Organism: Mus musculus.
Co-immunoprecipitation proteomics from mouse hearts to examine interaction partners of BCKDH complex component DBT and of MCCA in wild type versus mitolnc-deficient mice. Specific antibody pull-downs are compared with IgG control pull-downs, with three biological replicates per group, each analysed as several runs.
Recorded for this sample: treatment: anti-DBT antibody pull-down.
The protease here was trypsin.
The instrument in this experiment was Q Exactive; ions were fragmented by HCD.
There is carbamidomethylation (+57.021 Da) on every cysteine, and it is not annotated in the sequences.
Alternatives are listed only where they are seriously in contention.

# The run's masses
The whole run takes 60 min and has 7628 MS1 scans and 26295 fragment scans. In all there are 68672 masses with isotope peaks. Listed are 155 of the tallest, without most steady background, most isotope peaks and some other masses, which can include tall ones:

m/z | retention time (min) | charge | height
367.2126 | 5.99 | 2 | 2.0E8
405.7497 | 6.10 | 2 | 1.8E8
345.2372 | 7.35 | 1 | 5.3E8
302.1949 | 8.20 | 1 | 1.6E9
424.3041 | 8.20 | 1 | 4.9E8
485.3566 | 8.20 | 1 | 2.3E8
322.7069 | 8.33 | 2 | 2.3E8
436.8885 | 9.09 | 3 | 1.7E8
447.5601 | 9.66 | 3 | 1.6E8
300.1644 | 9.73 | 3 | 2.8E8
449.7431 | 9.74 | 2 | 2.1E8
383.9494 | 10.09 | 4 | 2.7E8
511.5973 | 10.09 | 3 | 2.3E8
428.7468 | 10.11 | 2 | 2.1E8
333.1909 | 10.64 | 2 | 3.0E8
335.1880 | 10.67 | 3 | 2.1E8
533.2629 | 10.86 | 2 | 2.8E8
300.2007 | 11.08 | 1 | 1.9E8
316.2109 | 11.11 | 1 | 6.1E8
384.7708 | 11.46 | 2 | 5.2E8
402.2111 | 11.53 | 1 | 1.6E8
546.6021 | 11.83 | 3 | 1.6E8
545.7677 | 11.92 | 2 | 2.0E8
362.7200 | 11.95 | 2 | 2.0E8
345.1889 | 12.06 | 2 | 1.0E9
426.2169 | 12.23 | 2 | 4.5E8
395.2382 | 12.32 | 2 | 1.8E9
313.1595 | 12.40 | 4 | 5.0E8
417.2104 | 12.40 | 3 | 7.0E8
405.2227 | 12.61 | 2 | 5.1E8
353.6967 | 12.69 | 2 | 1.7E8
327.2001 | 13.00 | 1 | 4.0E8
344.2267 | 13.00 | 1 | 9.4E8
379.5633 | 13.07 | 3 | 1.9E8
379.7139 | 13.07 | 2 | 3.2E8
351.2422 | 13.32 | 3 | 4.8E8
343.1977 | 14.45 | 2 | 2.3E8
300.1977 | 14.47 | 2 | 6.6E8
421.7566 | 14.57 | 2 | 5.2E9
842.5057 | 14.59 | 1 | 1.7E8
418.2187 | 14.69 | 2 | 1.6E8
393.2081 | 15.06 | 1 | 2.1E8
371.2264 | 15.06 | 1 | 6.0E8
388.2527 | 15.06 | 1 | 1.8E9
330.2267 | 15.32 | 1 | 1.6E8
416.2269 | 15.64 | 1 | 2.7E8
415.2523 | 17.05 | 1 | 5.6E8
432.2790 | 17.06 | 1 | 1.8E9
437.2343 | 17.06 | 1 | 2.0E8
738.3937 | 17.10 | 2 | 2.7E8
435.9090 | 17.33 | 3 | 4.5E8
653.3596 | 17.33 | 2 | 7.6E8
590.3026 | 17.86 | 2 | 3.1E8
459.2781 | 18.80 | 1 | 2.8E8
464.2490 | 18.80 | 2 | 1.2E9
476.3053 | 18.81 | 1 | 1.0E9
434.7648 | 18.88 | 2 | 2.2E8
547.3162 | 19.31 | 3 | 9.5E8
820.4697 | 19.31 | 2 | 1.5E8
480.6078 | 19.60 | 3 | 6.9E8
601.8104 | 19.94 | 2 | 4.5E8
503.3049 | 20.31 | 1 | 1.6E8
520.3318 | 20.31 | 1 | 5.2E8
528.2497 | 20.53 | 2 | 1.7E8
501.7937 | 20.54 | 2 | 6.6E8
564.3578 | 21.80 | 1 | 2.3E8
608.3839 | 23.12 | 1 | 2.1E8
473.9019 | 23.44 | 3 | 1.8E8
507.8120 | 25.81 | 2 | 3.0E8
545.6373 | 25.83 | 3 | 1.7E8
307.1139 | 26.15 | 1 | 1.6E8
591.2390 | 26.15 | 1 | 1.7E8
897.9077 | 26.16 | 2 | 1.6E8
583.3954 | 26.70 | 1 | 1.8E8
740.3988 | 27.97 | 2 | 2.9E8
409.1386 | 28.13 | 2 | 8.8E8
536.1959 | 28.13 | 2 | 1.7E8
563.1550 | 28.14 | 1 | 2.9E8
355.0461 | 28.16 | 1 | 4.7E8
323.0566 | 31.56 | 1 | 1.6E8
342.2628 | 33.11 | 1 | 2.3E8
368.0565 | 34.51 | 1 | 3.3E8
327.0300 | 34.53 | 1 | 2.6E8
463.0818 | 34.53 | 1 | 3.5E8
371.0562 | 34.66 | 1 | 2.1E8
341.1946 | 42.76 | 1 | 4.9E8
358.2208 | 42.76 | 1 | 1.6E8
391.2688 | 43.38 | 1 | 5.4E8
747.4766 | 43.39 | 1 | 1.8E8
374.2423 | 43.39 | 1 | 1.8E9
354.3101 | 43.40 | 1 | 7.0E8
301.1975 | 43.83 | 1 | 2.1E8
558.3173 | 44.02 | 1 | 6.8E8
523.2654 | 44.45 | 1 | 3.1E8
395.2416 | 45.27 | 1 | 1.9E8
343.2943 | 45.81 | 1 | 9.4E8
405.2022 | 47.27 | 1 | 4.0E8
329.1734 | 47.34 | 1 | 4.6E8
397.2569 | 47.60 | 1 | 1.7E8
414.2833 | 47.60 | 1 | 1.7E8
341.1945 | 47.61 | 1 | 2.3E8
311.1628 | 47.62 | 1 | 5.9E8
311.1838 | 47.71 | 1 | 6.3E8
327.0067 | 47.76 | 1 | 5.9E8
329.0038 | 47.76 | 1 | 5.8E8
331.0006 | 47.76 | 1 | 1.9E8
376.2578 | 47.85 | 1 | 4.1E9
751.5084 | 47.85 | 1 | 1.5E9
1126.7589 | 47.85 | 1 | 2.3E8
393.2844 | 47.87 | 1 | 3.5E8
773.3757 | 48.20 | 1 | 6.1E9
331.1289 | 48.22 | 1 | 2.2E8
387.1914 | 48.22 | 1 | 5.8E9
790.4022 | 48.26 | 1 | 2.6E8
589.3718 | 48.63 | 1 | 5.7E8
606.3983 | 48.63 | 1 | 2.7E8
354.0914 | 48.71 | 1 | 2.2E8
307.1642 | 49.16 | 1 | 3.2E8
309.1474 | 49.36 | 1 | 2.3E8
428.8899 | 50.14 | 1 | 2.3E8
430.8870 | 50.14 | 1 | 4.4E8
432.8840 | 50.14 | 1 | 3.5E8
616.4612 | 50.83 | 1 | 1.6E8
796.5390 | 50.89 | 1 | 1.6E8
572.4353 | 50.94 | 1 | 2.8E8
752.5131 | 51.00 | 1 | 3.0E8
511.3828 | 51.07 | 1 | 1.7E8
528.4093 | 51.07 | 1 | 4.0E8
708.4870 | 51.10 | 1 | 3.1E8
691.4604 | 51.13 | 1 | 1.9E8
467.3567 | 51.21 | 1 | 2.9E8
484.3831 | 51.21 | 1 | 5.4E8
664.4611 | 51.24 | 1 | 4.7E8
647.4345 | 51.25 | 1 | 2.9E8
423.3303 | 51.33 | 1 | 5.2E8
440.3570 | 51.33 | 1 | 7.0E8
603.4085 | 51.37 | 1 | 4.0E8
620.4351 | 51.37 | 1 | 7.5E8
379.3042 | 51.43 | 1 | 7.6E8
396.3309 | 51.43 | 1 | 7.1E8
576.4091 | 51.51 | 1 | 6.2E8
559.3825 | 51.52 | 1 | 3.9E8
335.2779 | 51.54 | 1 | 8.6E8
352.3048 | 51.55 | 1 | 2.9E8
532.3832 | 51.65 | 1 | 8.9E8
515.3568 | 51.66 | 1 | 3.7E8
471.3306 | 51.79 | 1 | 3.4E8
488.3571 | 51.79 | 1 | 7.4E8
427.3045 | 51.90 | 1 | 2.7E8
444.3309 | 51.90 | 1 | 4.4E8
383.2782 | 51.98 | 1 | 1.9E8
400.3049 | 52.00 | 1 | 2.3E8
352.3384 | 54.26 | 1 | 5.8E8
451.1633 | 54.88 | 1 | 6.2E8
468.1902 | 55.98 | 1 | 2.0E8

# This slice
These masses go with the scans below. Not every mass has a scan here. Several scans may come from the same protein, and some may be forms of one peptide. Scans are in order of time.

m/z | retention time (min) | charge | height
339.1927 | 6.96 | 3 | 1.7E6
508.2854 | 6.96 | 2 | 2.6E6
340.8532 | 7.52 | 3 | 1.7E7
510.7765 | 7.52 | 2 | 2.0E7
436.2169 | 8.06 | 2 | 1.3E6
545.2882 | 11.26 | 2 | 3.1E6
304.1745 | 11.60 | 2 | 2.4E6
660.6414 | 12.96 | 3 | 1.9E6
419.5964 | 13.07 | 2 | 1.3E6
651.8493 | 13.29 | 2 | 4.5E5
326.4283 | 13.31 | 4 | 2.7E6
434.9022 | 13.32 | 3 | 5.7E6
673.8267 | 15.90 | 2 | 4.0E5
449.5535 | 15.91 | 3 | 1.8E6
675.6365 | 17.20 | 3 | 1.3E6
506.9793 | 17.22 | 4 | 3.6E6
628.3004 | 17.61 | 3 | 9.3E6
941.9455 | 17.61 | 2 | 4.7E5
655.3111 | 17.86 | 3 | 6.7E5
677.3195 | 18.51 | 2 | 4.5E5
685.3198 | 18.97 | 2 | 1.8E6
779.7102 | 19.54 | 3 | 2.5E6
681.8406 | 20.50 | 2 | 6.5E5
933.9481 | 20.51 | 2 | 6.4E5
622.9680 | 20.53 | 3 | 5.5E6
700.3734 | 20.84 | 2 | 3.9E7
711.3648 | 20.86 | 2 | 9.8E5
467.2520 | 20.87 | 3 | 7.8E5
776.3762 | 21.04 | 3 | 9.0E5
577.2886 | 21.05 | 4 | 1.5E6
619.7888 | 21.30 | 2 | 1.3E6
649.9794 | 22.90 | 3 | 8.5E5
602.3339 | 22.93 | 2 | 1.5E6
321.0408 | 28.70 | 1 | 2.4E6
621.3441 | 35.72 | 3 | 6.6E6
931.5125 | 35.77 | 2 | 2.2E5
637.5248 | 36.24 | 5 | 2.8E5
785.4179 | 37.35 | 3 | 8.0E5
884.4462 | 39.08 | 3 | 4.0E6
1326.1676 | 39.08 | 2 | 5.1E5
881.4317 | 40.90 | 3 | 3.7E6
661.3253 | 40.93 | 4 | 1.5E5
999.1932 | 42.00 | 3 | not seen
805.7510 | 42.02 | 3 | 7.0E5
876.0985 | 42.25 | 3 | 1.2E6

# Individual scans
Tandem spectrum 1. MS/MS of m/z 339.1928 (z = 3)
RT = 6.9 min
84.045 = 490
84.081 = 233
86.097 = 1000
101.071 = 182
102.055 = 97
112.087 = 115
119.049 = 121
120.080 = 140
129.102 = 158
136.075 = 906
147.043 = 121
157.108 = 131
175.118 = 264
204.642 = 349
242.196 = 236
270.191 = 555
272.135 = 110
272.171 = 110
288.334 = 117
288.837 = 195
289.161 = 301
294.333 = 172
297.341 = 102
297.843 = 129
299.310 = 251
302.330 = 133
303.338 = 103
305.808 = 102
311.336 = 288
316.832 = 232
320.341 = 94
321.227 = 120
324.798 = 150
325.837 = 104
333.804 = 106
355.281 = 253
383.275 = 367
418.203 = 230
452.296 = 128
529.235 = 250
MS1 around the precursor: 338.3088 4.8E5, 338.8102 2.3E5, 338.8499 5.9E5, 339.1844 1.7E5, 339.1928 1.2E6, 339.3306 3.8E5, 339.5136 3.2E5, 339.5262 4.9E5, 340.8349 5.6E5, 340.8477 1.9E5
Fragment annotation: 84.045 immonium E-H2O | 86.097 immonium L/I | 101.071 immonium Q | 102.055 immonium E | 112.087 immonium R-NH3 | 157.108 y1-H2O | 175.118 y1 | 242.196 a2 | 270.191 b2 | 272.135 y2-NH3 | 289.161 y2 | 355.281 a3 | 383.275 b3 | 418.203 y3 | 452.296 b4-H2O | 529.235 y4-NH3
Likeliest peptide: RLLSQENR 99%

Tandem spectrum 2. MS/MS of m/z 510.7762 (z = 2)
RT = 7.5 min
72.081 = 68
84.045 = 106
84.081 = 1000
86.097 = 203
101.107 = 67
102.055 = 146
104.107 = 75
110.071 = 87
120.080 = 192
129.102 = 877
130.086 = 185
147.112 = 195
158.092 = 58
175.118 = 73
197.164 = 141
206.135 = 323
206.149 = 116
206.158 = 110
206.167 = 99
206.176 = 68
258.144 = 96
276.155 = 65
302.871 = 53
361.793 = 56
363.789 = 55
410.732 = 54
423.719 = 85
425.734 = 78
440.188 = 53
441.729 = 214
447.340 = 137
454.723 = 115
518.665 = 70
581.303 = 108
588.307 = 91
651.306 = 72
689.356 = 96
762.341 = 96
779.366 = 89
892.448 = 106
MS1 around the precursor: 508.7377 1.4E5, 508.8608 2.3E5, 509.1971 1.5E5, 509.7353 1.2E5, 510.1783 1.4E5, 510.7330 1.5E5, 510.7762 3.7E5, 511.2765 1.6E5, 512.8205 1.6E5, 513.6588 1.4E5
Fragment annotation: 84.045 immonium E-H2O | 84.081 immonium K-NH3 | 86.097 immonium L/I | 101.107 a1 | 102.055 immonium E | 120.080 immonium F | 129.102 y1-H2O | 130.086 y1-NH3 | 147.112 y1 | 258.144 y2-H2O | 276.155 y2 | 581.303 b5-NH3 | 651.306 y5 | 762.341 y6-NH3 | 779.366 y6 | 892.448 y7
Likeliest peptide: KIQNNFEK 99%

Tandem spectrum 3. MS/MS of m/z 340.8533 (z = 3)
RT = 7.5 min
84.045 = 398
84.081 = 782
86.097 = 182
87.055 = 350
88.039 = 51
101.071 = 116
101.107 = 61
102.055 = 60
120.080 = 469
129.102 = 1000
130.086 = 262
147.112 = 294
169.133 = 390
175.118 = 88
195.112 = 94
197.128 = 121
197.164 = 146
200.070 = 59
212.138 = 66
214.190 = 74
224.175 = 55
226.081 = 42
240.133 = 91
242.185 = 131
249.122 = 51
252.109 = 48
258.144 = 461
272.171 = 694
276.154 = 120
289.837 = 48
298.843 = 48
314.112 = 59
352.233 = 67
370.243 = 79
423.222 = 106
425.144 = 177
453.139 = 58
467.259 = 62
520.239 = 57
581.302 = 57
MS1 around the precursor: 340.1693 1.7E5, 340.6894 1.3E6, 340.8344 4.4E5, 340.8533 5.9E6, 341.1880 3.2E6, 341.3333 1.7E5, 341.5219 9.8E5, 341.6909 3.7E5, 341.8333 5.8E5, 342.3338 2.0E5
Fragment annotation: 84.045 immonium E-H2O | 84.081 immonium K-NH3 | 86.097 immonium L/I | 87.055 immonium N | 101.071 immonium Q | 101.107 a1 | 102.055 immonium E | 120.080 immonium F | 129.102 y1-H2O | 130.086 y1-NH3 | 147.112 y1 | 214.190 a2 | 224.175 b2-H2O | 242.185 b2 | 258.144 y2-H2O | 276.154 y2 | 352.233 b3-H2O | 370.243 b3 | 423.222 y3 | 467.259 b4-NH3 | 520.239 y4-NH3 | 581.302 b5-NH3
Likeliest peptide: KIQNNFEK 99%

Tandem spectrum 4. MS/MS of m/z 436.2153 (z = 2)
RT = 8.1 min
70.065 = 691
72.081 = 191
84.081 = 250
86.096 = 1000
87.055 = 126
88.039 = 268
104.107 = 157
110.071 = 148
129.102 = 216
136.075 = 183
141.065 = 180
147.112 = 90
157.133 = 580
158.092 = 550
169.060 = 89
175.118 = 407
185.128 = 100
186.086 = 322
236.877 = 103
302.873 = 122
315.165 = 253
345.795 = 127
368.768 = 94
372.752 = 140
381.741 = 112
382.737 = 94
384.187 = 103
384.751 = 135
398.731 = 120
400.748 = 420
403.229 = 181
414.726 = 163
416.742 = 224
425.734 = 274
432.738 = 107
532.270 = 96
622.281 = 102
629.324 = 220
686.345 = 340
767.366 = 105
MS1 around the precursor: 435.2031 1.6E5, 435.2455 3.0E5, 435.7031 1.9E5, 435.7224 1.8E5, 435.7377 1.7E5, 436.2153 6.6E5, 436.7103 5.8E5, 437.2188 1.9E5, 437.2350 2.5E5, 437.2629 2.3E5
Fragment annotation: 70.065 immonium P | 86.096 immonium L/I | 87.055 a1 | 88.039 immonium D | 158.092 a2 | 169.060 b2-NH3 | 175.118 y1 | 186.086 b2 | 315.165 y5++ | 403.229 y3 | 532.270 y4 | 629.324 y5 | 686.345 y6
Likeliest peptide: NAGPQ[Deamidated]IDR 99%

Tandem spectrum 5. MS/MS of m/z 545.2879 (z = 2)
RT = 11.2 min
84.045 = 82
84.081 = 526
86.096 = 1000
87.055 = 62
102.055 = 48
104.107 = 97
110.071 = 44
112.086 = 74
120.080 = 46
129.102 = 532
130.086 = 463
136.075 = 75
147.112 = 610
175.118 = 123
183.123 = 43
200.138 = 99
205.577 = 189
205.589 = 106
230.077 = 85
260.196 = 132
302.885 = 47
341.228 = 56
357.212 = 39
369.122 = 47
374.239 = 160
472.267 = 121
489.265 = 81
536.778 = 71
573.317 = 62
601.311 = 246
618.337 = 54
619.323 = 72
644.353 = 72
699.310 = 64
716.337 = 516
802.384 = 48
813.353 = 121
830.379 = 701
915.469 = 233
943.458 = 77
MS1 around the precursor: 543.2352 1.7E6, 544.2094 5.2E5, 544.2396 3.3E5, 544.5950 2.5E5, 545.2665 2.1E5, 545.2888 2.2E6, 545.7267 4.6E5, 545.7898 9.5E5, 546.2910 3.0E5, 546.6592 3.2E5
Fragment annotation: 84.045 immonium E-H2O | 84.081 immonium K-NH3 | 86.096 immonium L/I | 87.055 immonium N | 102.055 immonium E | 112.086 immonium R-NH3 | 129.102 y1-H2O | 130.086 y1-NH3 | 147.112 y1 | 230.077 internal DN | 260.196 y2 | 357.212 y3-NH3 | 374.239 y3 | 489.265 y4 | 536.778 parent-NH3++ | 573.317 a5 | 601.311 b5 | 699.310 b6-NH3 | 716.337 b6 | 802.384 a7 | 813.353 b7-NH3 | 830.379 b7 | 915.469 a8 | 943.458 b8
Likeliest peptide: RIEAMDNLK 70%

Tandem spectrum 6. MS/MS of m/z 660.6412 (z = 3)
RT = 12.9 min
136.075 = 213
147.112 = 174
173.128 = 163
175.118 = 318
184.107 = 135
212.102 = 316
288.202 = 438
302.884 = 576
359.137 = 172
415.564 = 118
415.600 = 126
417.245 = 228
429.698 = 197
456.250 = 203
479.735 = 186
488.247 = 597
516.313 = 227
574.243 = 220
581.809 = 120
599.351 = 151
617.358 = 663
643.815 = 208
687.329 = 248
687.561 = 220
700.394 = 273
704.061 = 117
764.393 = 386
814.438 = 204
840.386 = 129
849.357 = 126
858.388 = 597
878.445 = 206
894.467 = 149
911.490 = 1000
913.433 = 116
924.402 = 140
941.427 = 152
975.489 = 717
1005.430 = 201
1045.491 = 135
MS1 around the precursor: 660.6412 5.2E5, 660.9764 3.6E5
Fragment annotation: 175.118 y1 | 184.107 internal PN-CO | 212.102 internal PN | 288.202 y2 | 359.137 internal M[Oxidation]PN | 417.245 y3 | 429.698 b8++ | 456.250 y8-CH4SO++ | 479.735 y8-NH3++ | 488.247 y8++ | 516.313 y4 | 574.243 b5 | 599.351 y5-H2O | 617.358 y5 | 687.329 b6 | 700.394 y6-CH4SO | 764.393 y6 | 814.438 y7-CH4SO | 840.386 b8-H2O | 858.388 b8 | 878.445 y7 | 911.490 y8-CH4SO | 941.427 b9-CH4SO | 975.489 y8 | 1005.430 b9
Likeliest peptide: KDENSINGM[Oxidation]PNM[Oxidation]TVELR 99%

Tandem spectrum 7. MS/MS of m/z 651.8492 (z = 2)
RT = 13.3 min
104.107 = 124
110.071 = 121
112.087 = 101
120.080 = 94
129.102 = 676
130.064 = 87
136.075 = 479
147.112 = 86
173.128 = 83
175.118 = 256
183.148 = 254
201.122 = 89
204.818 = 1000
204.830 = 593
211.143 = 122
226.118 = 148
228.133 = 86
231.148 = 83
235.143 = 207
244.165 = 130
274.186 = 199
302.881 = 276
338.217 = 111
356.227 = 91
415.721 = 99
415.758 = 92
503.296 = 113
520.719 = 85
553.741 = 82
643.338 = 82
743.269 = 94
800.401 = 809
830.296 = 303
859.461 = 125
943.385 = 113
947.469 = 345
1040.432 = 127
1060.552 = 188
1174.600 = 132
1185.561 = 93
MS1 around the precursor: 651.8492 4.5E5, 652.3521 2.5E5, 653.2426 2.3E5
Fragment annotation: 110.071 immonium H | 112.087 immonium R-NH3 | 120.080 immonium F | 136.075 immonium Y | 175.118 y1 | 226.118 b2-NH3 | 274.186 y2 | 338.217 b3-H2O | 356.227 b3 | 503.296 b4 | 643.338 parent-NH3++ | 800.401 y6 | 947.469 y7 | 1060.552 y8 | 1174.600 y9
Likeliest peptide: KNIFPYHEVR 99%

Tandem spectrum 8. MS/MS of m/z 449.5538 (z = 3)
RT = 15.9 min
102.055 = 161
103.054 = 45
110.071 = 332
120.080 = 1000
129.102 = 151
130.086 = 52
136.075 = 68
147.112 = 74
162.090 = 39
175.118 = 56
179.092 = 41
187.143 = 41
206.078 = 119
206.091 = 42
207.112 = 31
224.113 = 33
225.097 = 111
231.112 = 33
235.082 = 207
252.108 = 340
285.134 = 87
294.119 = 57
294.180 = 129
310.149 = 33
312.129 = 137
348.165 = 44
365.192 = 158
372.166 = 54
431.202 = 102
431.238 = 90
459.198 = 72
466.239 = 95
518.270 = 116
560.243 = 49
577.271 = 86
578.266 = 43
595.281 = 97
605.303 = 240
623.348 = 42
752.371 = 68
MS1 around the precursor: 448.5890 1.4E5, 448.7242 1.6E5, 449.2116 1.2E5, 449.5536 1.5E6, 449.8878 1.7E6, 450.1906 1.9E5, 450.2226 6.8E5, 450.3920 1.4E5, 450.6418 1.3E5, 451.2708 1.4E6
Fragment annotation: 110.071 immonium H | 120.080 immonium F | 129.102 y1-H2O | 130.086 y1-NH3 | 147.112 y1 | 224.113 a2 | 225.097 internal SH | 235.082 b2-NH3 | 252.108 b2 | 285.134 internal HF | 294.119 internal SSH-H2O | 294.180 y2 | 312.129 internal SSH | 348.165 b3-NH3 | 365.192 b3 | 372.166 internal SHF | 431.238 y3 | 459.198 internal FSSH | 466.239 b4 | 518.270 y4 | 577.271 b5-H2O | 595.281 b5 | 605.303 y5 | 752.371 y6
Likeliest peptide: NHLTQ[Deamidated]FSSHFK 98%

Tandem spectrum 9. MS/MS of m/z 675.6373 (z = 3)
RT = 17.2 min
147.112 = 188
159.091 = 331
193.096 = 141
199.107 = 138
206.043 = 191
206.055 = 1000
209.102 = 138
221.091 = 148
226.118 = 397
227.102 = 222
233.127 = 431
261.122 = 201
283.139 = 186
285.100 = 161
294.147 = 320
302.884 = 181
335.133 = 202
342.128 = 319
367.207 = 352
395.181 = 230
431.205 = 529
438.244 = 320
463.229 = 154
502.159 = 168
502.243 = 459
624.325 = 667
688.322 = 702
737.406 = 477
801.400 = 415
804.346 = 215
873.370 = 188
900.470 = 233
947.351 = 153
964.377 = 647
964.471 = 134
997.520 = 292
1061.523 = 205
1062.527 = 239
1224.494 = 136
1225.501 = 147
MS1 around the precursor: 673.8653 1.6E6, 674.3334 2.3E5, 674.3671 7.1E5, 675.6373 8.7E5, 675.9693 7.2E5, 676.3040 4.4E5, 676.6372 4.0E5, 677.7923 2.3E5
Fragment annotation: 147.112 y1 | 159.091 immonium W | 193.096 a2 | 199.107 internal PE-CO | 209.102 internal AH | 221.091 b2 | 227.102 internal PE | 233.127 internal PY-CO | 261.122 internal PY | 285.100 internal HM[Oxidation] | 294.147 y2 | 335.133 b3 | 342.128 internal PED | 367.207 y3-CH4SO | 395.181 internal WAH | 431.205 y3 | 438.244 y4-CH4SO | 463.229 b4 | 502.159 internal PEDC | 502.243 y4 | 624.325 y5-CH4SO | 688.322 y5 | 737.406 y6-CH4SO | 801.400 y6 | 804.346 b7 | 900.470 y7-CH4SO | 947.351 b8-NH3 | 964.377 b8 | 964.471 y7 | 997.520 y8-CH4SO | 1061.523 y8 | 1062.527 y8 isotope | 1224.494 b10 | 1225.501 b10 isotope
Likeliest peptide: YGNKPEDCPYLWAHM[Oxidation]K 99%

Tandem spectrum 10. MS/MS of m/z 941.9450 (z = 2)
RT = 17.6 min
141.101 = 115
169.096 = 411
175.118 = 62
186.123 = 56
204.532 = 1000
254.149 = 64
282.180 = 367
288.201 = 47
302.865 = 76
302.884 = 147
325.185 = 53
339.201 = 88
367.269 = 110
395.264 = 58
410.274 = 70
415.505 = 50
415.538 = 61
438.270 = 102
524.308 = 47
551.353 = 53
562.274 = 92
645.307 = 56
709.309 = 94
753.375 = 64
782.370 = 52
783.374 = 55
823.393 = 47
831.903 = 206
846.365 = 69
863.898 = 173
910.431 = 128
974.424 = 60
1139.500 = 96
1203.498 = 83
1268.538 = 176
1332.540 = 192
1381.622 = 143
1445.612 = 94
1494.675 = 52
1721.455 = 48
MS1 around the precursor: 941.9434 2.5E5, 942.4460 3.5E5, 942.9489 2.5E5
Fragment annotation: 175.118 y1 | 254.149 b3 | 282.180 internal PAL | 288.201 y2 | 325.185 b4 | 395.264 internal PALI | 410.274 a5 | 438.270 b5 | 524.308 internal PALIE | 551.353 b6 | 562.274 y4 | 645.307 y5-CH4SO | 709.309 y5 | 782.370 y6-CH4SO | 831.903 y14-CH4SO++ | 846.365 y6 | 863.898 y14++ | 910.431 y7-CH4SO | 974.424 y7 | 1139.500 y9-CH4SO | 1203.498 y9 | 1268.538 y10-CH4SO | 1332.540 y10 | 1381.622 y11-CH4SO | 1445.612 y11
Likeliest peptide: GVPALIENDQHM[Oxidation]NCIR 99%

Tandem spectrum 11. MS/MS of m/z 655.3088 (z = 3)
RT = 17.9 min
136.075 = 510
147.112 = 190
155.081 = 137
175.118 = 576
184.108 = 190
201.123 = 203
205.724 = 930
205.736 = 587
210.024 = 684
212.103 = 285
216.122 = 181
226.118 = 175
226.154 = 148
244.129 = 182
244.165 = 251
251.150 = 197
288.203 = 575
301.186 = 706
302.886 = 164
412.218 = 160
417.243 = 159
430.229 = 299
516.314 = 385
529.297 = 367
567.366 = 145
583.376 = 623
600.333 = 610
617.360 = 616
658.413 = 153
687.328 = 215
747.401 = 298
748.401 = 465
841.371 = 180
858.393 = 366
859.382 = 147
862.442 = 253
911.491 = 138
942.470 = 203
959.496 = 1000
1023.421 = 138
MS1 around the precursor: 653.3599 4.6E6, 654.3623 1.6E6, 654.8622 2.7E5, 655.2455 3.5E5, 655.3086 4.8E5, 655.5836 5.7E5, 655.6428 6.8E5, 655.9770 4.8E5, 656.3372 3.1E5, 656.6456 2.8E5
Compared with scan 6, the neutral mass is about 16.00 Da lighter. Shared peaks include that scan's b6, b8, y1, y2, y3, y4 and y5. Shifted by that mass: scan 6's y6 to 748.401, y7 to 862.442, y8 to 959.496.
Fragment annotation: 175.118 y1 | 184.108 internal PN-CO | 201.123 internal SI | 212.103 internal PN | 226.118 b2-H2O | 244.129 b2 | 288.203 y2 | 417.243 y3 | 516.314 y4 | 600.333 y5-NH3 | 617.360 y5 | 687.328 b6 | 748.401 y6 | 841.371 b8-NH3 | 858.393 b8 | 862.442 y7 | 942.470 y8-NH3 | 959.496 y8
Likeliest peptide: KDENSINGM[Oxidation]PNMTVELR 99%

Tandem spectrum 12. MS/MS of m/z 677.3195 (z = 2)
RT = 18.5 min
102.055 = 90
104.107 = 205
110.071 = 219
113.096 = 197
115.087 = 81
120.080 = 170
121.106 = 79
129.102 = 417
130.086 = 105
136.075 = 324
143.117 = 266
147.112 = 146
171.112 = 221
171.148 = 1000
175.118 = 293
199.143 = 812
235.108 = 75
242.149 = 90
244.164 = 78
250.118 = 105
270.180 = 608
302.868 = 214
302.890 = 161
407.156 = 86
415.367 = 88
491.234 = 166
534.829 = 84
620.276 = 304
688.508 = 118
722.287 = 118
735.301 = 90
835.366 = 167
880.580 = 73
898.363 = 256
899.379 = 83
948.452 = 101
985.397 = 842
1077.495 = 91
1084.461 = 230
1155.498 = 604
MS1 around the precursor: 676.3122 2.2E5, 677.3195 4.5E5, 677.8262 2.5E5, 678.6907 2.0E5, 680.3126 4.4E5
Fragment annotation: 102.055 immonium E | 136.075 immonium Y | 143.117 internal VA-CO | 171.112 internal VA | 171.148 a2 | 175.118 y1 | 199.143 b2 | 270.180 b3 | 491.234 y3 | 620.276 y4 | 735.301 y5 | 898.363 y6 | 985.397 y7 | 1084.461 y8 | 1155.498 y9
Likeliest peptide: VVAVSYDEW[Oxidation]NR 75%

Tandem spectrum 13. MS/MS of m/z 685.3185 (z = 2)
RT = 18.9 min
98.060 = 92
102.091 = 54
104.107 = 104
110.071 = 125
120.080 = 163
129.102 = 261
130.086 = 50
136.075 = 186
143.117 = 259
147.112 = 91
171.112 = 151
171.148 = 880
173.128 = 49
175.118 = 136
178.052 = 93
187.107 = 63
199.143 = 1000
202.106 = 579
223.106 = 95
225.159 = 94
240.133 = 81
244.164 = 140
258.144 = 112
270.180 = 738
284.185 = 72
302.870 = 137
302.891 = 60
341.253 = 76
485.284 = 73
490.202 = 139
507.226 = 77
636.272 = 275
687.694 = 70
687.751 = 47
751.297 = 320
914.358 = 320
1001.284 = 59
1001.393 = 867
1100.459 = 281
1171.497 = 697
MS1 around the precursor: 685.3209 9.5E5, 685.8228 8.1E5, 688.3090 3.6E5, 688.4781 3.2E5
Fragment annotation: 136.075 immonium Y | 143.117 internal VA-CO | 171.112 internal VA | 171.148 a2 | 175.118 y1 | 187.107 internal VS | 199.143 b2 | 240.133 internal AVS-H2O | 258.144 internal AVS | 270.180 b3 | 490.202 y3-NH3 | 507.226 y3 | 636.272 y4 | 751.297 y5 | 914.358 y6 | 1001.393 y7 | 1100.459 y8 | 1171.497 y9
Likeliest peptide: VVAVSYDEW[Dioxidation]NR 85%

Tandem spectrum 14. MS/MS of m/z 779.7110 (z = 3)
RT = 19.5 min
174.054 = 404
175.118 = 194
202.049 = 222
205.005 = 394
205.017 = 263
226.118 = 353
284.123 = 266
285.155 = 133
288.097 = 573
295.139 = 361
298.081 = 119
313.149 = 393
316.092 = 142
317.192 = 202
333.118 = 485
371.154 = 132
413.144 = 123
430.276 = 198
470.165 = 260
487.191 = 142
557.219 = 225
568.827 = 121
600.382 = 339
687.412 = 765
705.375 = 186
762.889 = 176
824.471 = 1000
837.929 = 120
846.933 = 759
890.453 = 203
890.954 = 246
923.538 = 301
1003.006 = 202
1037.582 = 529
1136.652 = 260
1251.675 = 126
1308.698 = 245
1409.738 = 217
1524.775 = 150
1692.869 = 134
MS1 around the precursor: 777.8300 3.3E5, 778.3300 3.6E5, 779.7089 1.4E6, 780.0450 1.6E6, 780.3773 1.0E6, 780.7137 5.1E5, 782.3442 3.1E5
Fragment annotation: 175.118 y1 | 226.118 internal PGA | 284.123 internal PAD | 313.149 internal PGAS | 316.092 b2-NH3 | 317.192 y3 | 333.118 b2 | 371.154 internal SPAD | 413.144 b3-NH3 | 430.276 y4 | 470.165 b4-NH3 | 487.191 b4 | 557.219 internal PADTGD | 568.827 y11++ | 600.382 y6 | 687.412 y7 | 705.375 y14++ | 762.889 y15++ | 824.471 y8 | 837.929 y17-H2O++ | 846.933 y17++ | 890.453 y18++ | 890.954 y18++ isotope | 923.538 y9 | 1003.006 y21++ | 1037.582 y10 | 1136.652 y11 | 1251.675 y12 | 1308.698 y13 | 1409.738 y14 | 1524.775 y15 | 1692.869 y17
Likeliest peptide: W[Dioxidation]NPGASPADTGDVNVHSGIIAAR 90%

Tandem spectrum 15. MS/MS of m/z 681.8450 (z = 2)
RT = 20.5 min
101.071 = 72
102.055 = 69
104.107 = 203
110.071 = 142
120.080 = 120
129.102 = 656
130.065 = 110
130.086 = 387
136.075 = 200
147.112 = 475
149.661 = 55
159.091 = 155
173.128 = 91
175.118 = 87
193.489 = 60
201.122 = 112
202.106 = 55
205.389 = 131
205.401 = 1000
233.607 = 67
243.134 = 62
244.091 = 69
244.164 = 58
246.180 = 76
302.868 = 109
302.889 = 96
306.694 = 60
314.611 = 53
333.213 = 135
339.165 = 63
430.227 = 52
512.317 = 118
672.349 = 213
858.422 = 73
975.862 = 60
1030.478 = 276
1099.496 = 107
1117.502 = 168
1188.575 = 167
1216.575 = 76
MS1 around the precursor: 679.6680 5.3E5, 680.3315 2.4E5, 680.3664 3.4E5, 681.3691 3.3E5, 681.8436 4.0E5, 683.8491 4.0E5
Fragment annotation: 102.055 immonium E | 129.102 y1-H2O | 130.086 y1-NH3 | 147.112 y1 | 159.091 immonium W | 246.180 y2 | 333.213 y3 | 430.227 y4-H2O | 512.317 b4 | 672.349 b5 | 858.422 b6 | 1030.478 b8 | 1099.496 b9-H2O | 1117.502 b9 | 1188.575 y10-H2O | 1216.575 b10
Likeliest peptide: RELICWGDSVK 95%

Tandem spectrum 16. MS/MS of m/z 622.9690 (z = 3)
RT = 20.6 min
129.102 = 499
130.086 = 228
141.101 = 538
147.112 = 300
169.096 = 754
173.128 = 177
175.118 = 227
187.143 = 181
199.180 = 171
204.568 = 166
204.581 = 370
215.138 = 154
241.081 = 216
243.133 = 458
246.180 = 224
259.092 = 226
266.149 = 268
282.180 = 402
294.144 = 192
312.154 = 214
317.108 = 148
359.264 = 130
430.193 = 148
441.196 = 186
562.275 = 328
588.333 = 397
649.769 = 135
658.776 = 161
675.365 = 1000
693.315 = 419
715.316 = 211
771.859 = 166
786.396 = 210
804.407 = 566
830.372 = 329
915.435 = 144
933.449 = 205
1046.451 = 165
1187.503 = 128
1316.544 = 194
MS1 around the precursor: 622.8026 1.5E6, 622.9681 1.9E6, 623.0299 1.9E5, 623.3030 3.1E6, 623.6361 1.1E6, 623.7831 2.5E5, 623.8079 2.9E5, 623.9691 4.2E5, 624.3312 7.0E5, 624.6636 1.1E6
Compared with scan 10, the neutral mass is about 15.99 Da lighter. Shared peaks include that scan's y1 and y4. Moved by the same mass: scan 10's y5 to 693.315, y6 to 830.372, y9 to 1187.503, y10 to 1316.544.
Fragment annotation: 129.102 a2 | 175.118 y1 | 282.180 internal PAL | 562.275 y4 | 649.769 y10-H2O++ | 658.776 y10++ | 693.315 y5 | 715.316 y11++ | 771.859 y12++ | 830.372 y6 | 1187.503 y9 | 1316.544 y10
Likeliest peptide: GVPALIENDQHMNCIR 99%

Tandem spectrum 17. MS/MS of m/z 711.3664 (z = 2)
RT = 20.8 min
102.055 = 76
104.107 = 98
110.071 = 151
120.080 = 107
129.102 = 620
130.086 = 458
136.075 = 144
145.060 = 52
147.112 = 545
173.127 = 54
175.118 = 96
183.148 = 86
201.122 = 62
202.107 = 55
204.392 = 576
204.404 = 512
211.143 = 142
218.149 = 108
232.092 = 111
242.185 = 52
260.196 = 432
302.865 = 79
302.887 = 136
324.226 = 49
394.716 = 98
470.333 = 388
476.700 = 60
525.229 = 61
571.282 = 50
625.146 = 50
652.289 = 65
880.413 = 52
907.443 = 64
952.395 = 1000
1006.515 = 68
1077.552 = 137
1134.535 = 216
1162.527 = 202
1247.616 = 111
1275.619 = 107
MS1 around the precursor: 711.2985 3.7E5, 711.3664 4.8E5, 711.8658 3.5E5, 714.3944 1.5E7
Fragment annotation: 129.102 y1-H2O | 130.086 y1-NH3 | 145.060 b2 | 147.112 y1 | 173.127 internal SL-CO | 183.148 internal PI-CO | 201.122 internal SL | 211.143 internal PI | 232.092 b3 | 242.185 y2-H2O | 260.196 y2 | 324.226 internal PIL | 470.333 y4 | 652.289 b7 | 907.443 y8 | 952.395 b10 | 1006.515 y9 | 1077.552 y10 | 1134.535 a12 | 1162.527 b12 | 1247.616 a13 | 1275.619 b13
Likeliest peptide: SGSLAVDNADPILK + a sodium ion in place of a proton (+21.982 Da) (site open) 90%

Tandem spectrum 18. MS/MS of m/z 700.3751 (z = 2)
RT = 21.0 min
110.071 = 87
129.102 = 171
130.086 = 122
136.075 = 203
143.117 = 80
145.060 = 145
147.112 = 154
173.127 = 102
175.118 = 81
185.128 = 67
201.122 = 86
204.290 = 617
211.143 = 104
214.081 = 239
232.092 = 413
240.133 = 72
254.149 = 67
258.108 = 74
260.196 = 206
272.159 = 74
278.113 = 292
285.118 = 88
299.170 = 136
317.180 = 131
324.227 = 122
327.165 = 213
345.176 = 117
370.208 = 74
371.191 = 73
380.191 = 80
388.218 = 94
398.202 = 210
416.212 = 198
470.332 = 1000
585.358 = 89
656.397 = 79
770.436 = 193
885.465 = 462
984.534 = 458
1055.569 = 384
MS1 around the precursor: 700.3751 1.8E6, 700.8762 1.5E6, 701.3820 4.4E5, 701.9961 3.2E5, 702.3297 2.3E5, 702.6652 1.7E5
Against scan 17, the neutral mass is about 21.98 Da lighter. Recurring here: scan 17's b2, b3, y1, y2 and y4. Shifted by that mass: that scan's y8 to 885.465, y9 to 984.534, y10 to 1055.569.
Fragment annotation: 129.102 y1-H2O | 130.086 y1-NH3 | 145.060 b2 | 147.112 y1 | 173.127 internal SL-CO | 185.128 internal LA | 201.122 internal SL | 211.143 internal PI | 214.081 b3-H2O | 232.092 b3 | 254.149 internal SLA-H2O | 260.196 y2 | 272.159 internal SLA | 317.180 a4 | 324.227 internal PIL | 327.165 b4-H2O | 345.176 b4 | 388.218 a5 | 398.202 b5-H2O | 416.212 b5 | 470.332 y4 | 585.358 y5 | 656.397 y6 | 770.436 y7 | 885.465 y8 | 984.534 y9 | 1055.569 y10
Likeliest peptide: SGSLAVDNADPILK 99%

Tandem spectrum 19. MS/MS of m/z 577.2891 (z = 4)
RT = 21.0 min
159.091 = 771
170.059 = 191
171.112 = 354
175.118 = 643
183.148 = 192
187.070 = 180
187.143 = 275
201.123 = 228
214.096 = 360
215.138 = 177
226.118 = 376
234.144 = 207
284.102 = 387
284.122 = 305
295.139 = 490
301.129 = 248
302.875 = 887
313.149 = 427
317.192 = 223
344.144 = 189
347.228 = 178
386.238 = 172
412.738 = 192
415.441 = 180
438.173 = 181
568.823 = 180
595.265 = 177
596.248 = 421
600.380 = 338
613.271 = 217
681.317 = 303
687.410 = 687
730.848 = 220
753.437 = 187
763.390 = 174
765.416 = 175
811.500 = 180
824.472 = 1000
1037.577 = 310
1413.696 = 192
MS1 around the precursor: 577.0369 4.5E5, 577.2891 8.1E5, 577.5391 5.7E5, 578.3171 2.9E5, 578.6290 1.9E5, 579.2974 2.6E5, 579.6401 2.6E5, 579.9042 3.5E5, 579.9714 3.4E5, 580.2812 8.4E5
Fragment annotation: 159.091 immonium W | 171.112 internal GI | 175.118 y1 | 187.070 internal AD | 226.118 internal PGA | 284.102 b2-NH3 | 284.122 internal PAD | 301.129 b2 | 313.149 internal PGAS | 317.192 y3 | 412.738 y8++ | 438.173 b4-NH3 | 568.823 y11++ | 595.265 b6-H2O | 596.248 b6-NH3 | 600.380 y6 | 613.271 b6 | 687.410 y7 | 824.472 y8 | 1037.577 y10
Likeliest peptide: WNPGASPADTGDVNVHSGIIAAR selected as M+1 90%

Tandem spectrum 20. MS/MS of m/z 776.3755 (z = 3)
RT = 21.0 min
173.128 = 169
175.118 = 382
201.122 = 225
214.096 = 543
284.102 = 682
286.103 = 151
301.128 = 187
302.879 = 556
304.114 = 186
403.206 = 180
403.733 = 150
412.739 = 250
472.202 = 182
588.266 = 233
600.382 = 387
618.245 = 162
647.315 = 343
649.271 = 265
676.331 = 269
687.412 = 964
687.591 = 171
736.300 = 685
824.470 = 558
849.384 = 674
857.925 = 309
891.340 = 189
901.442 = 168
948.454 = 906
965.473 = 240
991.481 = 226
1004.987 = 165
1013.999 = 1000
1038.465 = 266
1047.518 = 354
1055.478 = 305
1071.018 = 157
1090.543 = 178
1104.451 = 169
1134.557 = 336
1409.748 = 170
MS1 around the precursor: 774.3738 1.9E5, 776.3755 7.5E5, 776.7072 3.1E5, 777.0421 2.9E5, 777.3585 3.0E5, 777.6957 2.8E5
Fragment annotation: 175.118 y1 | 284.102 b2-NH3 | 301.128 b2 | 403.733 y8-H2O++ | 412.739 y8++ | 600.382 y6 | 676.331 y21+++ | 687.412 y7 | 824.470 y8 | 857.925 y17++ | 901.442 y18++ | 965.473 y20++ | 1004.987 y21-H2O++ | 1013.999 y21++ | 1071.018 y22++ | 1409.748 y14
Likeliest peptide: WNPGASPADTGDVNVHSGIIAAR + a sodium ion in place of a proton (+21.982 Da) (site open) 40%

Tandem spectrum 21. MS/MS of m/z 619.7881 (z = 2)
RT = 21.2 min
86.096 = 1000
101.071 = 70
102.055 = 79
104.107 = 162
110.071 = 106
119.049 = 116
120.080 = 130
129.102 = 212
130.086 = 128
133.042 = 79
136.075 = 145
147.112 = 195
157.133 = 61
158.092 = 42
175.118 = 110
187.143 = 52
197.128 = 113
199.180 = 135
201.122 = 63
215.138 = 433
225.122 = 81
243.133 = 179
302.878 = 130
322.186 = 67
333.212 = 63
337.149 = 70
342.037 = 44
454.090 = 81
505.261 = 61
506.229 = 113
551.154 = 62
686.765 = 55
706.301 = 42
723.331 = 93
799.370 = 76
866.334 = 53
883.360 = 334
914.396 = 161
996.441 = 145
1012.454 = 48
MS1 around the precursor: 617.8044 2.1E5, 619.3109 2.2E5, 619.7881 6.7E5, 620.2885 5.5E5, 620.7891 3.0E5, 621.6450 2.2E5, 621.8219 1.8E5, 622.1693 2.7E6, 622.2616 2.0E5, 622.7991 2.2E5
Fragment annotation: 86.096 immonium L/I | 102.055 a1 | 129.102 y1-H2O | 130.086 y1-NH3 | 133.042 immonium C(cam) | 147.112 y1 | 215.138 a2 | 225.122 b2-H2O | 243.133 b2 | 333.212 y3 | 505.261 y5 | 551.154 internal CW[Dioxidation]GD | 706.301 y6-NH3 | 723.331 y6 | 866.334 y7-NH3 | 883.360 y7 | 996.441 y8
Likeliest peptide: ELICW[Dioxidation]GDSVK 90%

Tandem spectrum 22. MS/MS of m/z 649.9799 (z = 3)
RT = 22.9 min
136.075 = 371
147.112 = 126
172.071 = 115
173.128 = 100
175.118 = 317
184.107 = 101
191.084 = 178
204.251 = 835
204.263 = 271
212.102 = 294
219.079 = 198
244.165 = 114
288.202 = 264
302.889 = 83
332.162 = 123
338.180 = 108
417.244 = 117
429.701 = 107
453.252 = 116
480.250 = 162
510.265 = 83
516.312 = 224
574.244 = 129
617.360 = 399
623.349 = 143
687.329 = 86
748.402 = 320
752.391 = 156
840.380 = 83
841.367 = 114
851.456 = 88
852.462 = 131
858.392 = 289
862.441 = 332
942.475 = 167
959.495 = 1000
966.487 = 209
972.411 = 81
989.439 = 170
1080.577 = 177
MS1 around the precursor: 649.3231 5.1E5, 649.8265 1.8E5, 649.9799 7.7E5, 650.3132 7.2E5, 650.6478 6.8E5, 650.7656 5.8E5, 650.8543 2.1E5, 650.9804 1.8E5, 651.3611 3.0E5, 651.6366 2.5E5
Relative to scan 11, the neutral mass is about 15.99 Da lighter. Shared peaks include scan 11's y1, y2, y3, y4, y5, y6, y7 and y8.
Fragment annotation: 172.071 internal NG | 175.118 y1 | 184.107 internal PN-CO | 212.102 internal PN | 288.202 y2 | 332.162 internal MTV | 417.244 y3 | 429.701 b8++ | 480.250 y8++ | 516.312 y4 | 574.244 b5 | 617.360 y5 | 687.329 b6 | 748.402 y6 | 840.380 b8-H2O | 841.367 b8-NH3 | 858.392 b8 | 862.441 y7 | 942.475 y8-NH3 | 959.495 y8 | 972.411 b9-NH3 | 989.439 b9
Likeliest peptide: KDENSINGMPNMTVELR 99%

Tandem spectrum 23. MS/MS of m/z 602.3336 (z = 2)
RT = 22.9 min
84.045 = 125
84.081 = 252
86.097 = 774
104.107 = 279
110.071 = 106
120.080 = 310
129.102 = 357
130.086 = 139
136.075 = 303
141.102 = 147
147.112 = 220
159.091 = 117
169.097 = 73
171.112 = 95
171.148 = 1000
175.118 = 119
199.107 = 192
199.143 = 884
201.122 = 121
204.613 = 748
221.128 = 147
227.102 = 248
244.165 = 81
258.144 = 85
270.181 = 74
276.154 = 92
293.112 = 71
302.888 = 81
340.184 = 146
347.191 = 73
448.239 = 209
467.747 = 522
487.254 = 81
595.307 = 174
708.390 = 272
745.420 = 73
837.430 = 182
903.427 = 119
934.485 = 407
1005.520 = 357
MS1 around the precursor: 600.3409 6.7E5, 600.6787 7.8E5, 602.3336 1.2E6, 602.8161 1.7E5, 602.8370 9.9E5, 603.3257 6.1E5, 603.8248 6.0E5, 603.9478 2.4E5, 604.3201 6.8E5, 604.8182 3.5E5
Fragment annotation: 84.045 immonium E-H2O | 84.081 immonium K-NH3 | 86.097 immonium L/I | 120.080 immonium F | 129.102 y1-H2O | 130.086 y1-NH3 | 141.102 internal AP-CO | 147.112 y1 | 169.097 internal AP | 171.112 internal VA | 171.148 a2 | 199.107 internal PE-CO | 199.143 b2 | 227.102 internal PE | 258.144 y2-H2O | 270.181 b3 | 276.154 y2 | 340.184 internal PEL | 347.191 y3 | 448.239 y4 | 467.747 y8++ | 487.254 internal PELF | 595.307 y5 | 708.390 y6 | 837.430 y7 | 934.485 y8 | 1005.520 y9
Likeliest peptide: VVAPELFTAEK 99%

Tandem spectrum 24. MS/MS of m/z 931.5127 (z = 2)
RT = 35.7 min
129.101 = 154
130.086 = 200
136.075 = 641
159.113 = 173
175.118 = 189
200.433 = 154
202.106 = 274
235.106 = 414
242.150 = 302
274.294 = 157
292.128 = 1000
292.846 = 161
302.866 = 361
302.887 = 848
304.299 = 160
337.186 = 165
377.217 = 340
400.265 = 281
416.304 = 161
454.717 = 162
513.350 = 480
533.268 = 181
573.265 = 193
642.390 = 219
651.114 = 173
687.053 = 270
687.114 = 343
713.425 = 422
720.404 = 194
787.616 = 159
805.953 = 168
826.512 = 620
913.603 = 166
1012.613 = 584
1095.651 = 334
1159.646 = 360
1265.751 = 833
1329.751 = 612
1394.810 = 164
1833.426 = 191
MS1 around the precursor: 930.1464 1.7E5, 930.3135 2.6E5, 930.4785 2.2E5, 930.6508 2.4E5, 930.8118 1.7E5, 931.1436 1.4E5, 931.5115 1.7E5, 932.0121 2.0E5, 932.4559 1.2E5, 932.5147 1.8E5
Fragment annotation: 129.101 y1-H2O | 130.086 y1-NH3 | 136.075 immonium Y | 235.106 b2 | 242.150 internal LQ | 292.128 b3 | 400.265 y3 | 513.350 y4 | 533.268 b5 | 573.265 b6-NH3 | 642.390 y5 | 713.425 y6 | 720.404 y13-H2O++ | 805.953 y15-NH3++ | 826.512 y7 | 1012.613 y9 | 1095.651 y10-CH4SO | 1159.646 y10 | 1265.751 y12-CH4SO | 1329.751 y12
Likeliest peptide: YAGLQGLM[Oxidation]SVLAEIRPK 99%

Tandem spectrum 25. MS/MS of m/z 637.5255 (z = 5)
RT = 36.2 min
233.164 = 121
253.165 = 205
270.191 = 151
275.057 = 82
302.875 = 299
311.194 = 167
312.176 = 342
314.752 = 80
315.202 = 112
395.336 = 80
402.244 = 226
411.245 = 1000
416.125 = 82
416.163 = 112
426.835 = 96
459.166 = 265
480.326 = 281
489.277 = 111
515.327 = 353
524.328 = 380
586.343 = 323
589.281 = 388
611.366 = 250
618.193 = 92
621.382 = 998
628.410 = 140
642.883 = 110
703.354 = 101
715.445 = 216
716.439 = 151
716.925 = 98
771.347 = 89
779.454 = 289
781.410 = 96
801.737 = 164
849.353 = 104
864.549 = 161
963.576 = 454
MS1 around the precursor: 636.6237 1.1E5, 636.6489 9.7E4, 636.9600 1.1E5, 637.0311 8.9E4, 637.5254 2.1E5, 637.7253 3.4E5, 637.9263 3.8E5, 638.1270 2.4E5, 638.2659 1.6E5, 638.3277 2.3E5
Fragment annotation: 253.165 b2-NH3 | 270.191 b2 | 311.194 y5++ | 312.176 y2 | 411.245 y3 | 480.326 b4 | 524.328 y4 | 586.343 b11++ | 611.366 b5 | 621.382 y5 | 642.883 b12++ | 779.454 b7 | 781.410 y6 | 801.737 b21+++ | 963.576 b9
Likeliest peptide: LRPLMPAIAHALFM[Oxidation]DITHDNECPIVHR 90%

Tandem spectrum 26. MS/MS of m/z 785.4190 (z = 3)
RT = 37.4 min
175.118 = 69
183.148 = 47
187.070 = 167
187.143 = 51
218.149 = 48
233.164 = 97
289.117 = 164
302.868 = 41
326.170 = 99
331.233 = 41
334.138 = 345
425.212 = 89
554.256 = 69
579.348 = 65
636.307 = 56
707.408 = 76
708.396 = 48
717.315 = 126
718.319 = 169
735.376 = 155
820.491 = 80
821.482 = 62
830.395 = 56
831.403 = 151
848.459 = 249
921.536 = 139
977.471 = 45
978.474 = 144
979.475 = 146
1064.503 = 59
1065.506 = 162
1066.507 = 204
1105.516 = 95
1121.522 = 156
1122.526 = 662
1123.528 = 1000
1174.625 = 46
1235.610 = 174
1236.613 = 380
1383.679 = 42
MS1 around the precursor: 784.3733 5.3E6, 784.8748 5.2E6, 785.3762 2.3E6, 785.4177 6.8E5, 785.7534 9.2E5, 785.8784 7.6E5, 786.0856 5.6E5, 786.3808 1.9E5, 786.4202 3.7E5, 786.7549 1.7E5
Fragment annotation: 218.149 y2 | 331.233 y3 | 579.348 y5 | 636.307 b6 | 707.408 y6 | 735.376 b7 | 820.491 y7 | 848.459 b8 | 921.536 y8
Likeliest peptide: IGVDNHVLPLDCVTLQTFLAK selected as M+1 80%

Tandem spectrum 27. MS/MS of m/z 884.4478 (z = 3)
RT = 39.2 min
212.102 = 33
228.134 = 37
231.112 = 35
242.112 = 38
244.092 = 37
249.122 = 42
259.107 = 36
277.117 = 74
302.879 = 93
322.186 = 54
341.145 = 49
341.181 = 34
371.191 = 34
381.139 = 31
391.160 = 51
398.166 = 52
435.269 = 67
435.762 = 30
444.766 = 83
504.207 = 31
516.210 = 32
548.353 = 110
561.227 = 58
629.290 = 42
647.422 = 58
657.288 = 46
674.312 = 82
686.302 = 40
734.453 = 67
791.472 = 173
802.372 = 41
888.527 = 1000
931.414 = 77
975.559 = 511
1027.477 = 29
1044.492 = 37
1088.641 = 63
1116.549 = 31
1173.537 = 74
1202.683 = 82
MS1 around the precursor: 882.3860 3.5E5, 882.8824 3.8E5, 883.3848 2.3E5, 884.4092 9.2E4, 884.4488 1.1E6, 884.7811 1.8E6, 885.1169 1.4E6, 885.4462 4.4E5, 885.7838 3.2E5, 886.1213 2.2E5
Fragment annotation: 212.102 internal PN | 228.134 internal NL | 242.112 internal SPG | 244.092 internal NE | 249.122 internal EF-CO | 259.107 internal EF-H2O | 277.117 internal EF | 322.186 y2 | 341.145 internal PNE | 341.181 internal PGSV | 371.191 internal IQE | 381.139 b4-NH3 | 391.160 internal FEN | 398.166 b4 | 435.269 y3 | 435.762 y8-H2O++ | 444.766 y8++ | 504.207 internal PNEY | 548.353 y4 | 561.227 b5 | 647.422 y5 | 657.288 b6-NH3 | 674.312 b6 | 734.453 y6 | 791.472 y7 | 802.372 b7 | 888.527 y8 | 931.414 b8 | 975.559 y9 | 1027.477 b9-NH3 | 1044.492 b9 | 1088.641 y10 | 1173.537 b10 | 1202.683 y11
Likeliest peptide: GPNEYIQEIEFENLSPGSVIIFR 99%

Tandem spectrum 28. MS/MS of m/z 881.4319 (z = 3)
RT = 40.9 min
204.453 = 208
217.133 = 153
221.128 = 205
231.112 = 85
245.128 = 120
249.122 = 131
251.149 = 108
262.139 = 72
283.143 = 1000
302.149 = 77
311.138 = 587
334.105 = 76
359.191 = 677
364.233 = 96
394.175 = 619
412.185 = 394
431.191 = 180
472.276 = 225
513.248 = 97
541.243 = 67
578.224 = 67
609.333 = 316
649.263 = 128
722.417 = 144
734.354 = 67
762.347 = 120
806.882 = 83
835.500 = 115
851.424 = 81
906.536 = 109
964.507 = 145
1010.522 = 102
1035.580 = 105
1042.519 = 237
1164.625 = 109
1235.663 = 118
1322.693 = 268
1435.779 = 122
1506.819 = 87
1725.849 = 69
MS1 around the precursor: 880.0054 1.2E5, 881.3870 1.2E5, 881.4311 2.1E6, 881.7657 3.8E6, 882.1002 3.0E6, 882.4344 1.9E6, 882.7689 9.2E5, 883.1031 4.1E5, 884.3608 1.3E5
Fragment annotation: 217.133 internal FP-CO | 221.128 internal FT-CO | 231.112 internal FT-H2O | 245.128 internal FP | 249.122 internal FT | 251.149 internal IH | 262.139 y2 | 283.143 a2 | 302.149 internal PFG | 311.138 b2 | 334.105 internal GEM[Oxidation] | 359.191 y3 | 364.233 internal LIH | 394.175 b3-H2O | 412.185 b3 | 431.191 internal PFGE | 472.276 y4 | 541.243 b4-H2O | 578.224 internal PFGEM[Oxidation] | 609.333 y5 | 649.263 internal PFGEM[Oxidation]A | 722.417 y6 | 835.500 y7 | 906.536 y8 | 1010.522 y19-CH4SO++ | 1035.580 y9 | 1042.519 y19++ | 1164.625 y10 | 1235.663 y11 | 1322.693 y12 | 1435.779 y13 | 1506.819 y14
Likeliest peptide: YFTFPFGEM[Oxidation]ALSAEEALIHLPDK 99%

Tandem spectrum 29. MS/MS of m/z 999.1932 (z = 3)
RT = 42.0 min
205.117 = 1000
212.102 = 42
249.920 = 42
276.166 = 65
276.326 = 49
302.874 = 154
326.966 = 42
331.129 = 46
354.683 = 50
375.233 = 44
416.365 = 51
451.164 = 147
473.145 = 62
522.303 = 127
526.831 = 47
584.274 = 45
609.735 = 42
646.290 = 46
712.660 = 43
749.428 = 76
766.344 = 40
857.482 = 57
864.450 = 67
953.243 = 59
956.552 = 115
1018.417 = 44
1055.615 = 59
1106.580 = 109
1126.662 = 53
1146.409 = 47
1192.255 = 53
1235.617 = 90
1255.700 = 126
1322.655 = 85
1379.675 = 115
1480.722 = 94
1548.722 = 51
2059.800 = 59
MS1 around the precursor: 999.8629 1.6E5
Fragment annotation: 276.166 y2 | 375.233 y3 | 522.303 y4 | 749.428 y6 | 857.482 b7 | 864.450 y7 | 956.552 b8 | 1055.615 b9 | 1106.580 y9 | 1126.662 b10 | 1235.617 y10 | 1255.700 b11 | 1322.655 y11 | 1379.675 y12 | 1480.722 y13
Likeliest peptide: KLQPNLYVVAELFTGSEELDNIFVTR 99%

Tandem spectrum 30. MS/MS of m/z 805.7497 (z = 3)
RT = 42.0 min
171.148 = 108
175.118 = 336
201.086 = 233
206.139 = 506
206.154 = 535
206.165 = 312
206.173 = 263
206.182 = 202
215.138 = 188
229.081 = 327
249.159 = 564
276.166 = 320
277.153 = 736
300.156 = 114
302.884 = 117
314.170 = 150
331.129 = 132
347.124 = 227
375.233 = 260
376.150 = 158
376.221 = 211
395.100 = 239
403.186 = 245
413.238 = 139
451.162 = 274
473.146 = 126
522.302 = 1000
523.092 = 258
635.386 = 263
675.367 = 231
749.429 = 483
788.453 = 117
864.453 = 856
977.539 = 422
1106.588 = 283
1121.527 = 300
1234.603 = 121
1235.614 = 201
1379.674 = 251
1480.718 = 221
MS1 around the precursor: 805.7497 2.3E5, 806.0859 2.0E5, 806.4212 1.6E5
Relative to scan 29, this peptide measures about 580.33 Da lighter. Recurring here: that scan's y3, y4, y6, y7, y9, y10, y12 and y13. Shifted by that mass: scan 29's b7 to 277.153 (b2 here), b8 to 376.221 (b3 here), b11 to 675.367 (b6 here).
Fragment annotation: 175.118 y1 | 201.086 internal AE | 249.159 a2 | 276.166 y2 | 277.153 b2 | 300.156 internal VAE | 314.170 internal AEL | 375.233 y3 | 376.221 b3 | 413.238 internal VAEL | 522.302 y4 | 635.386 y5 | 675.367 b6 | 749.429 y6 | 788.453 b7 | 864.453 y7 | 977.539 y8 | 1106.588 y9 | 1235.614 y10 | 1379.674 y12 | 1480.718 y13
Likeliest peptide: LYVVAELFTGSEELDNIFVTR 99%

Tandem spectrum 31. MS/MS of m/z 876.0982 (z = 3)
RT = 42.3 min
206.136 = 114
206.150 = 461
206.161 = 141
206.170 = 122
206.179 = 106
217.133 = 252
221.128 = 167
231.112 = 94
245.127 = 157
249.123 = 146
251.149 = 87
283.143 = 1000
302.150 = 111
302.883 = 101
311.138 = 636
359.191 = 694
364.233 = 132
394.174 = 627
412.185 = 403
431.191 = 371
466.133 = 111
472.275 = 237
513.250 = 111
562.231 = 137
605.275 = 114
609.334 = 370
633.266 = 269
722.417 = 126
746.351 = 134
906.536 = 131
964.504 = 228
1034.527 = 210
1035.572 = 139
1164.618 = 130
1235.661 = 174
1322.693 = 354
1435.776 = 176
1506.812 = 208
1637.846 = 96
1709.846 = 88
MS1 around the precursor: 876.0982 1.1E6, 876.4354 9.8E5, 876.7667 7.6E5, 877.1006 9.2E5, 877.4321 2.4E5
Against scan 28, the neutral mass is about 16.00 Da lighter. Recurring here: scan 28's y6, y8, y9, y10, y11, y12, y13 and y14. Moved by the same mass, divided by the ion's charge: that scan's y19++ to 1034.527.
Fragment annotation: 217.133 internal FP-CO | 221.128 internal FT-CO | 231.112 internal FT-H2O | 245.127 internal FP | 249.123 internal FT | 251.149 internal IH | 283.143 a2 | 302.150 internal PFG | 311.138 b2 | 359.191 y3 | 364.233 internal LIH | 394.174 b3-H2O | 412.185 b3 | 431.191 internal PFGE | 472.275 y4 | 562.231 internal PFGEM | 609.334 y5 | 633.266 internal PFGEMA | 722.417 y6 | 906.536 y8 | 1034.527 y19++ | 1035.572 y9 | 1164.618 y10 | 1235.661 y11 | 1322.693 y12 | 1435.776 y13 | 1506.812 y14 | 1637.846 y15
Likeliest peptide: YFTFPFGEMALSAEEALIHLPDK 99%

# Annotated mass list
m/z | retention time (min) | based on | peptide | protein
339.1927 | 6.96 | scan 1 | RLLSQENR | Agl
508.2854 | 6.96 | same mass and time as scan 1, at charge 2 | RLLSQENR | Agl
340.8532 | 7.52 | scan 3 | KIQNNFEK | Agl
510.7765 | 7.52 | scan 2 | KIQNNFEK | Agl
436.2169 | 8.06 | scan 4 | NAGPQ[Deamidated]IDR | Agl
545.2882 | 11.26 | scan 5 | RIEAMDNLK (uncertain) | -
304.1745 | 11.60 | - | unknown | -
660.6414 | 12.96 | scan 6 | KDENSINGM[Oxidation]PNM[Oxidation]TVELR | Agl
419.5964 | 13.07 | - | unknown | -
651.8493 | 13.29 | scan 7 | KNIFPYHEVR | Agl
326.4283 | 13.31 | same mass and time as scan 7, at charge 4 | KNIFPYHEVR | Agl
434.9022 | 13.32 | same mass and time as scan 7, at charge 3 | KNIFPYHEVR | Agl
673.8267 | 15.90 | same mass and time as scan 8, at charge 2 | NHLTQ[Deamidated]FSSHFK | Agl
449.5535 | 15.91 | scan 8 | NHLTQ[Deamidated]FSSHFK | Agl
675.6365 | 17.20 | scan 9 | YGNKPEDCPYLWAHM[Oxidation]K | Agl
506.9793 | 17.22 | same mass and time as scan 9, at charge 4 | YGNKPEDCPYLWAHM[Oxidation]K | Agl
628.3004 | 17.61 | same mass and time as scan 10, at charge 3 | GVPALIENDQHM[Oxidation]NCIR | Agl
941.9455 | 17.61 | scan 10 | GVPALIENDQHM[Oxidation]NCIR | Agl
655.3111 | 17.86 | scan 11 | KDENSINGM[Oxidation]PNMTVELR | Agl
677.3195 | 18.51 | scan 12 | VVAVSYDEW[Oxidation]NR (uncertain) | Agl, if the peptide is right
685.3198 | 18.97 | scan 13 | VVAVSYDEW[Dioxidation]NR | Agl
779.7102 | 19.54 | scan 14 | W[Dioxidation]NPGASPADTGDVNVHSGIIAAR | Agl
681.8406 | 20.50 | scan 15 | RELICWGDSVK | Agl
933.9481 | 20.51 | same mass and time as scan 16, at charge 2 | GVPALIENDQHMNCIR | Agl
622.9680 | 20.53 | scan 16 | GVPALIENDQHMNCIR | Agl
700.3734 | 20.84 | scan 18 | SGSLAVDNADPILK | Agl
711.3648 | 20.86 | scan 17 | SGSLAVDNADPILK, carrying a sodium ion in place of a proton (+21.982 Da) at an undetermined site | Agl
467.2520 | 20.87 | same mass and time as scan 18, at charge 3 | SGSLAVDNADPILK | Agl
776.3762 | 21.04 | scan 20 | WNPGASPADTGDVNVHSGIIAAR plus a sodium ion in place of a proton (+21.982 Da), site not determined (only a guess) | Agl, if the peptide is right
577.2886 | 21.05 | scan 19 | WNPGASPADTGDVNVHSGIIAAR selected as M+1 | Agl
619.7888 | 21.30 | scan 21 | ELICW[Dioxidation]GDSVK | Agl
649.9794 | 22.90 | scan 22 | KDENSINGMPNMTVELR | Agl
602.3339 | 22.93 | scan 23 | VVAPELFTAEK | Agl
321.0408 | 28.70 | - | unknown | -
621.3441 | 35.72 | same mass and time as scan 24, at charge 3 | YAGLQGLM[Oxidation]SVLAEIRPK | Agl
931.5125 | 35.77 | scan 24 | YAGLQGLM[Oxidation]SVLAEIRPK | Agl
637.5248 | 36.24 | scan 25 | LRPLMPAIAHALFM[Oxidation]DITHDNECPIVHR | Agl
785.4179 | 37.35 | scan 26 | IGVDNHVLPLDCVTLQTFLAK selected as M+1 (uncertain) | Agl, if the peptide is right
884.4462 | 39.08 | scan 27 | GPNEYIQEIEFENLSPGSVIIFR | Agl
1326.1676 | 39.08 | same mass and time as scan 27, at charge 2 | GPNEYIQEIEFENLSPGSVIIFR | Agl
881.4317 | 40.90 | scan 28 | YFTFPFGEM[Oxidation]ALSAEEALIHLPDK | Agl
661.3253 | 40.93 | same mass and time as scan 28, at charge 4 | YFTFPFGEM[Oxidation]ALSAEEALIHLPDK | Agl
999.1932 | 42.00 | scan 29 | KLQPNLYVVAELFTGSEELDNIFVTR | Agl
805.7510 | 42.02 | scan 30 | LYVVAELFTGSEELDNIFVTR | Agl
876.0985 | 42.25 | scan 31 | YFTFPFGEMALSAEEALIHLPDK | Agl

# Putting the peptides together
- Scans 1, 2, 3, 4, 6, 7, 8, 9, 10, 11, 13, 14, 15, 16, 17, 18, 19, 21, 22, 23, 24, 25, 27, 28, 29, 30 and 31: 20 peptides of Glycogen debranching enzyme (Agl, F8VPN4). These scans cover residues 270-285, 315-322, 429-451, 482-492, 495-510, 545-570, 609-635, 680-702, 791-807, 827-849, 865-889, 933-949, 1221-1228, 1303-1312, 1319-1337 and 1386-1396 of its 1532 residues. Scans 12, 20 and 26 may belong here too.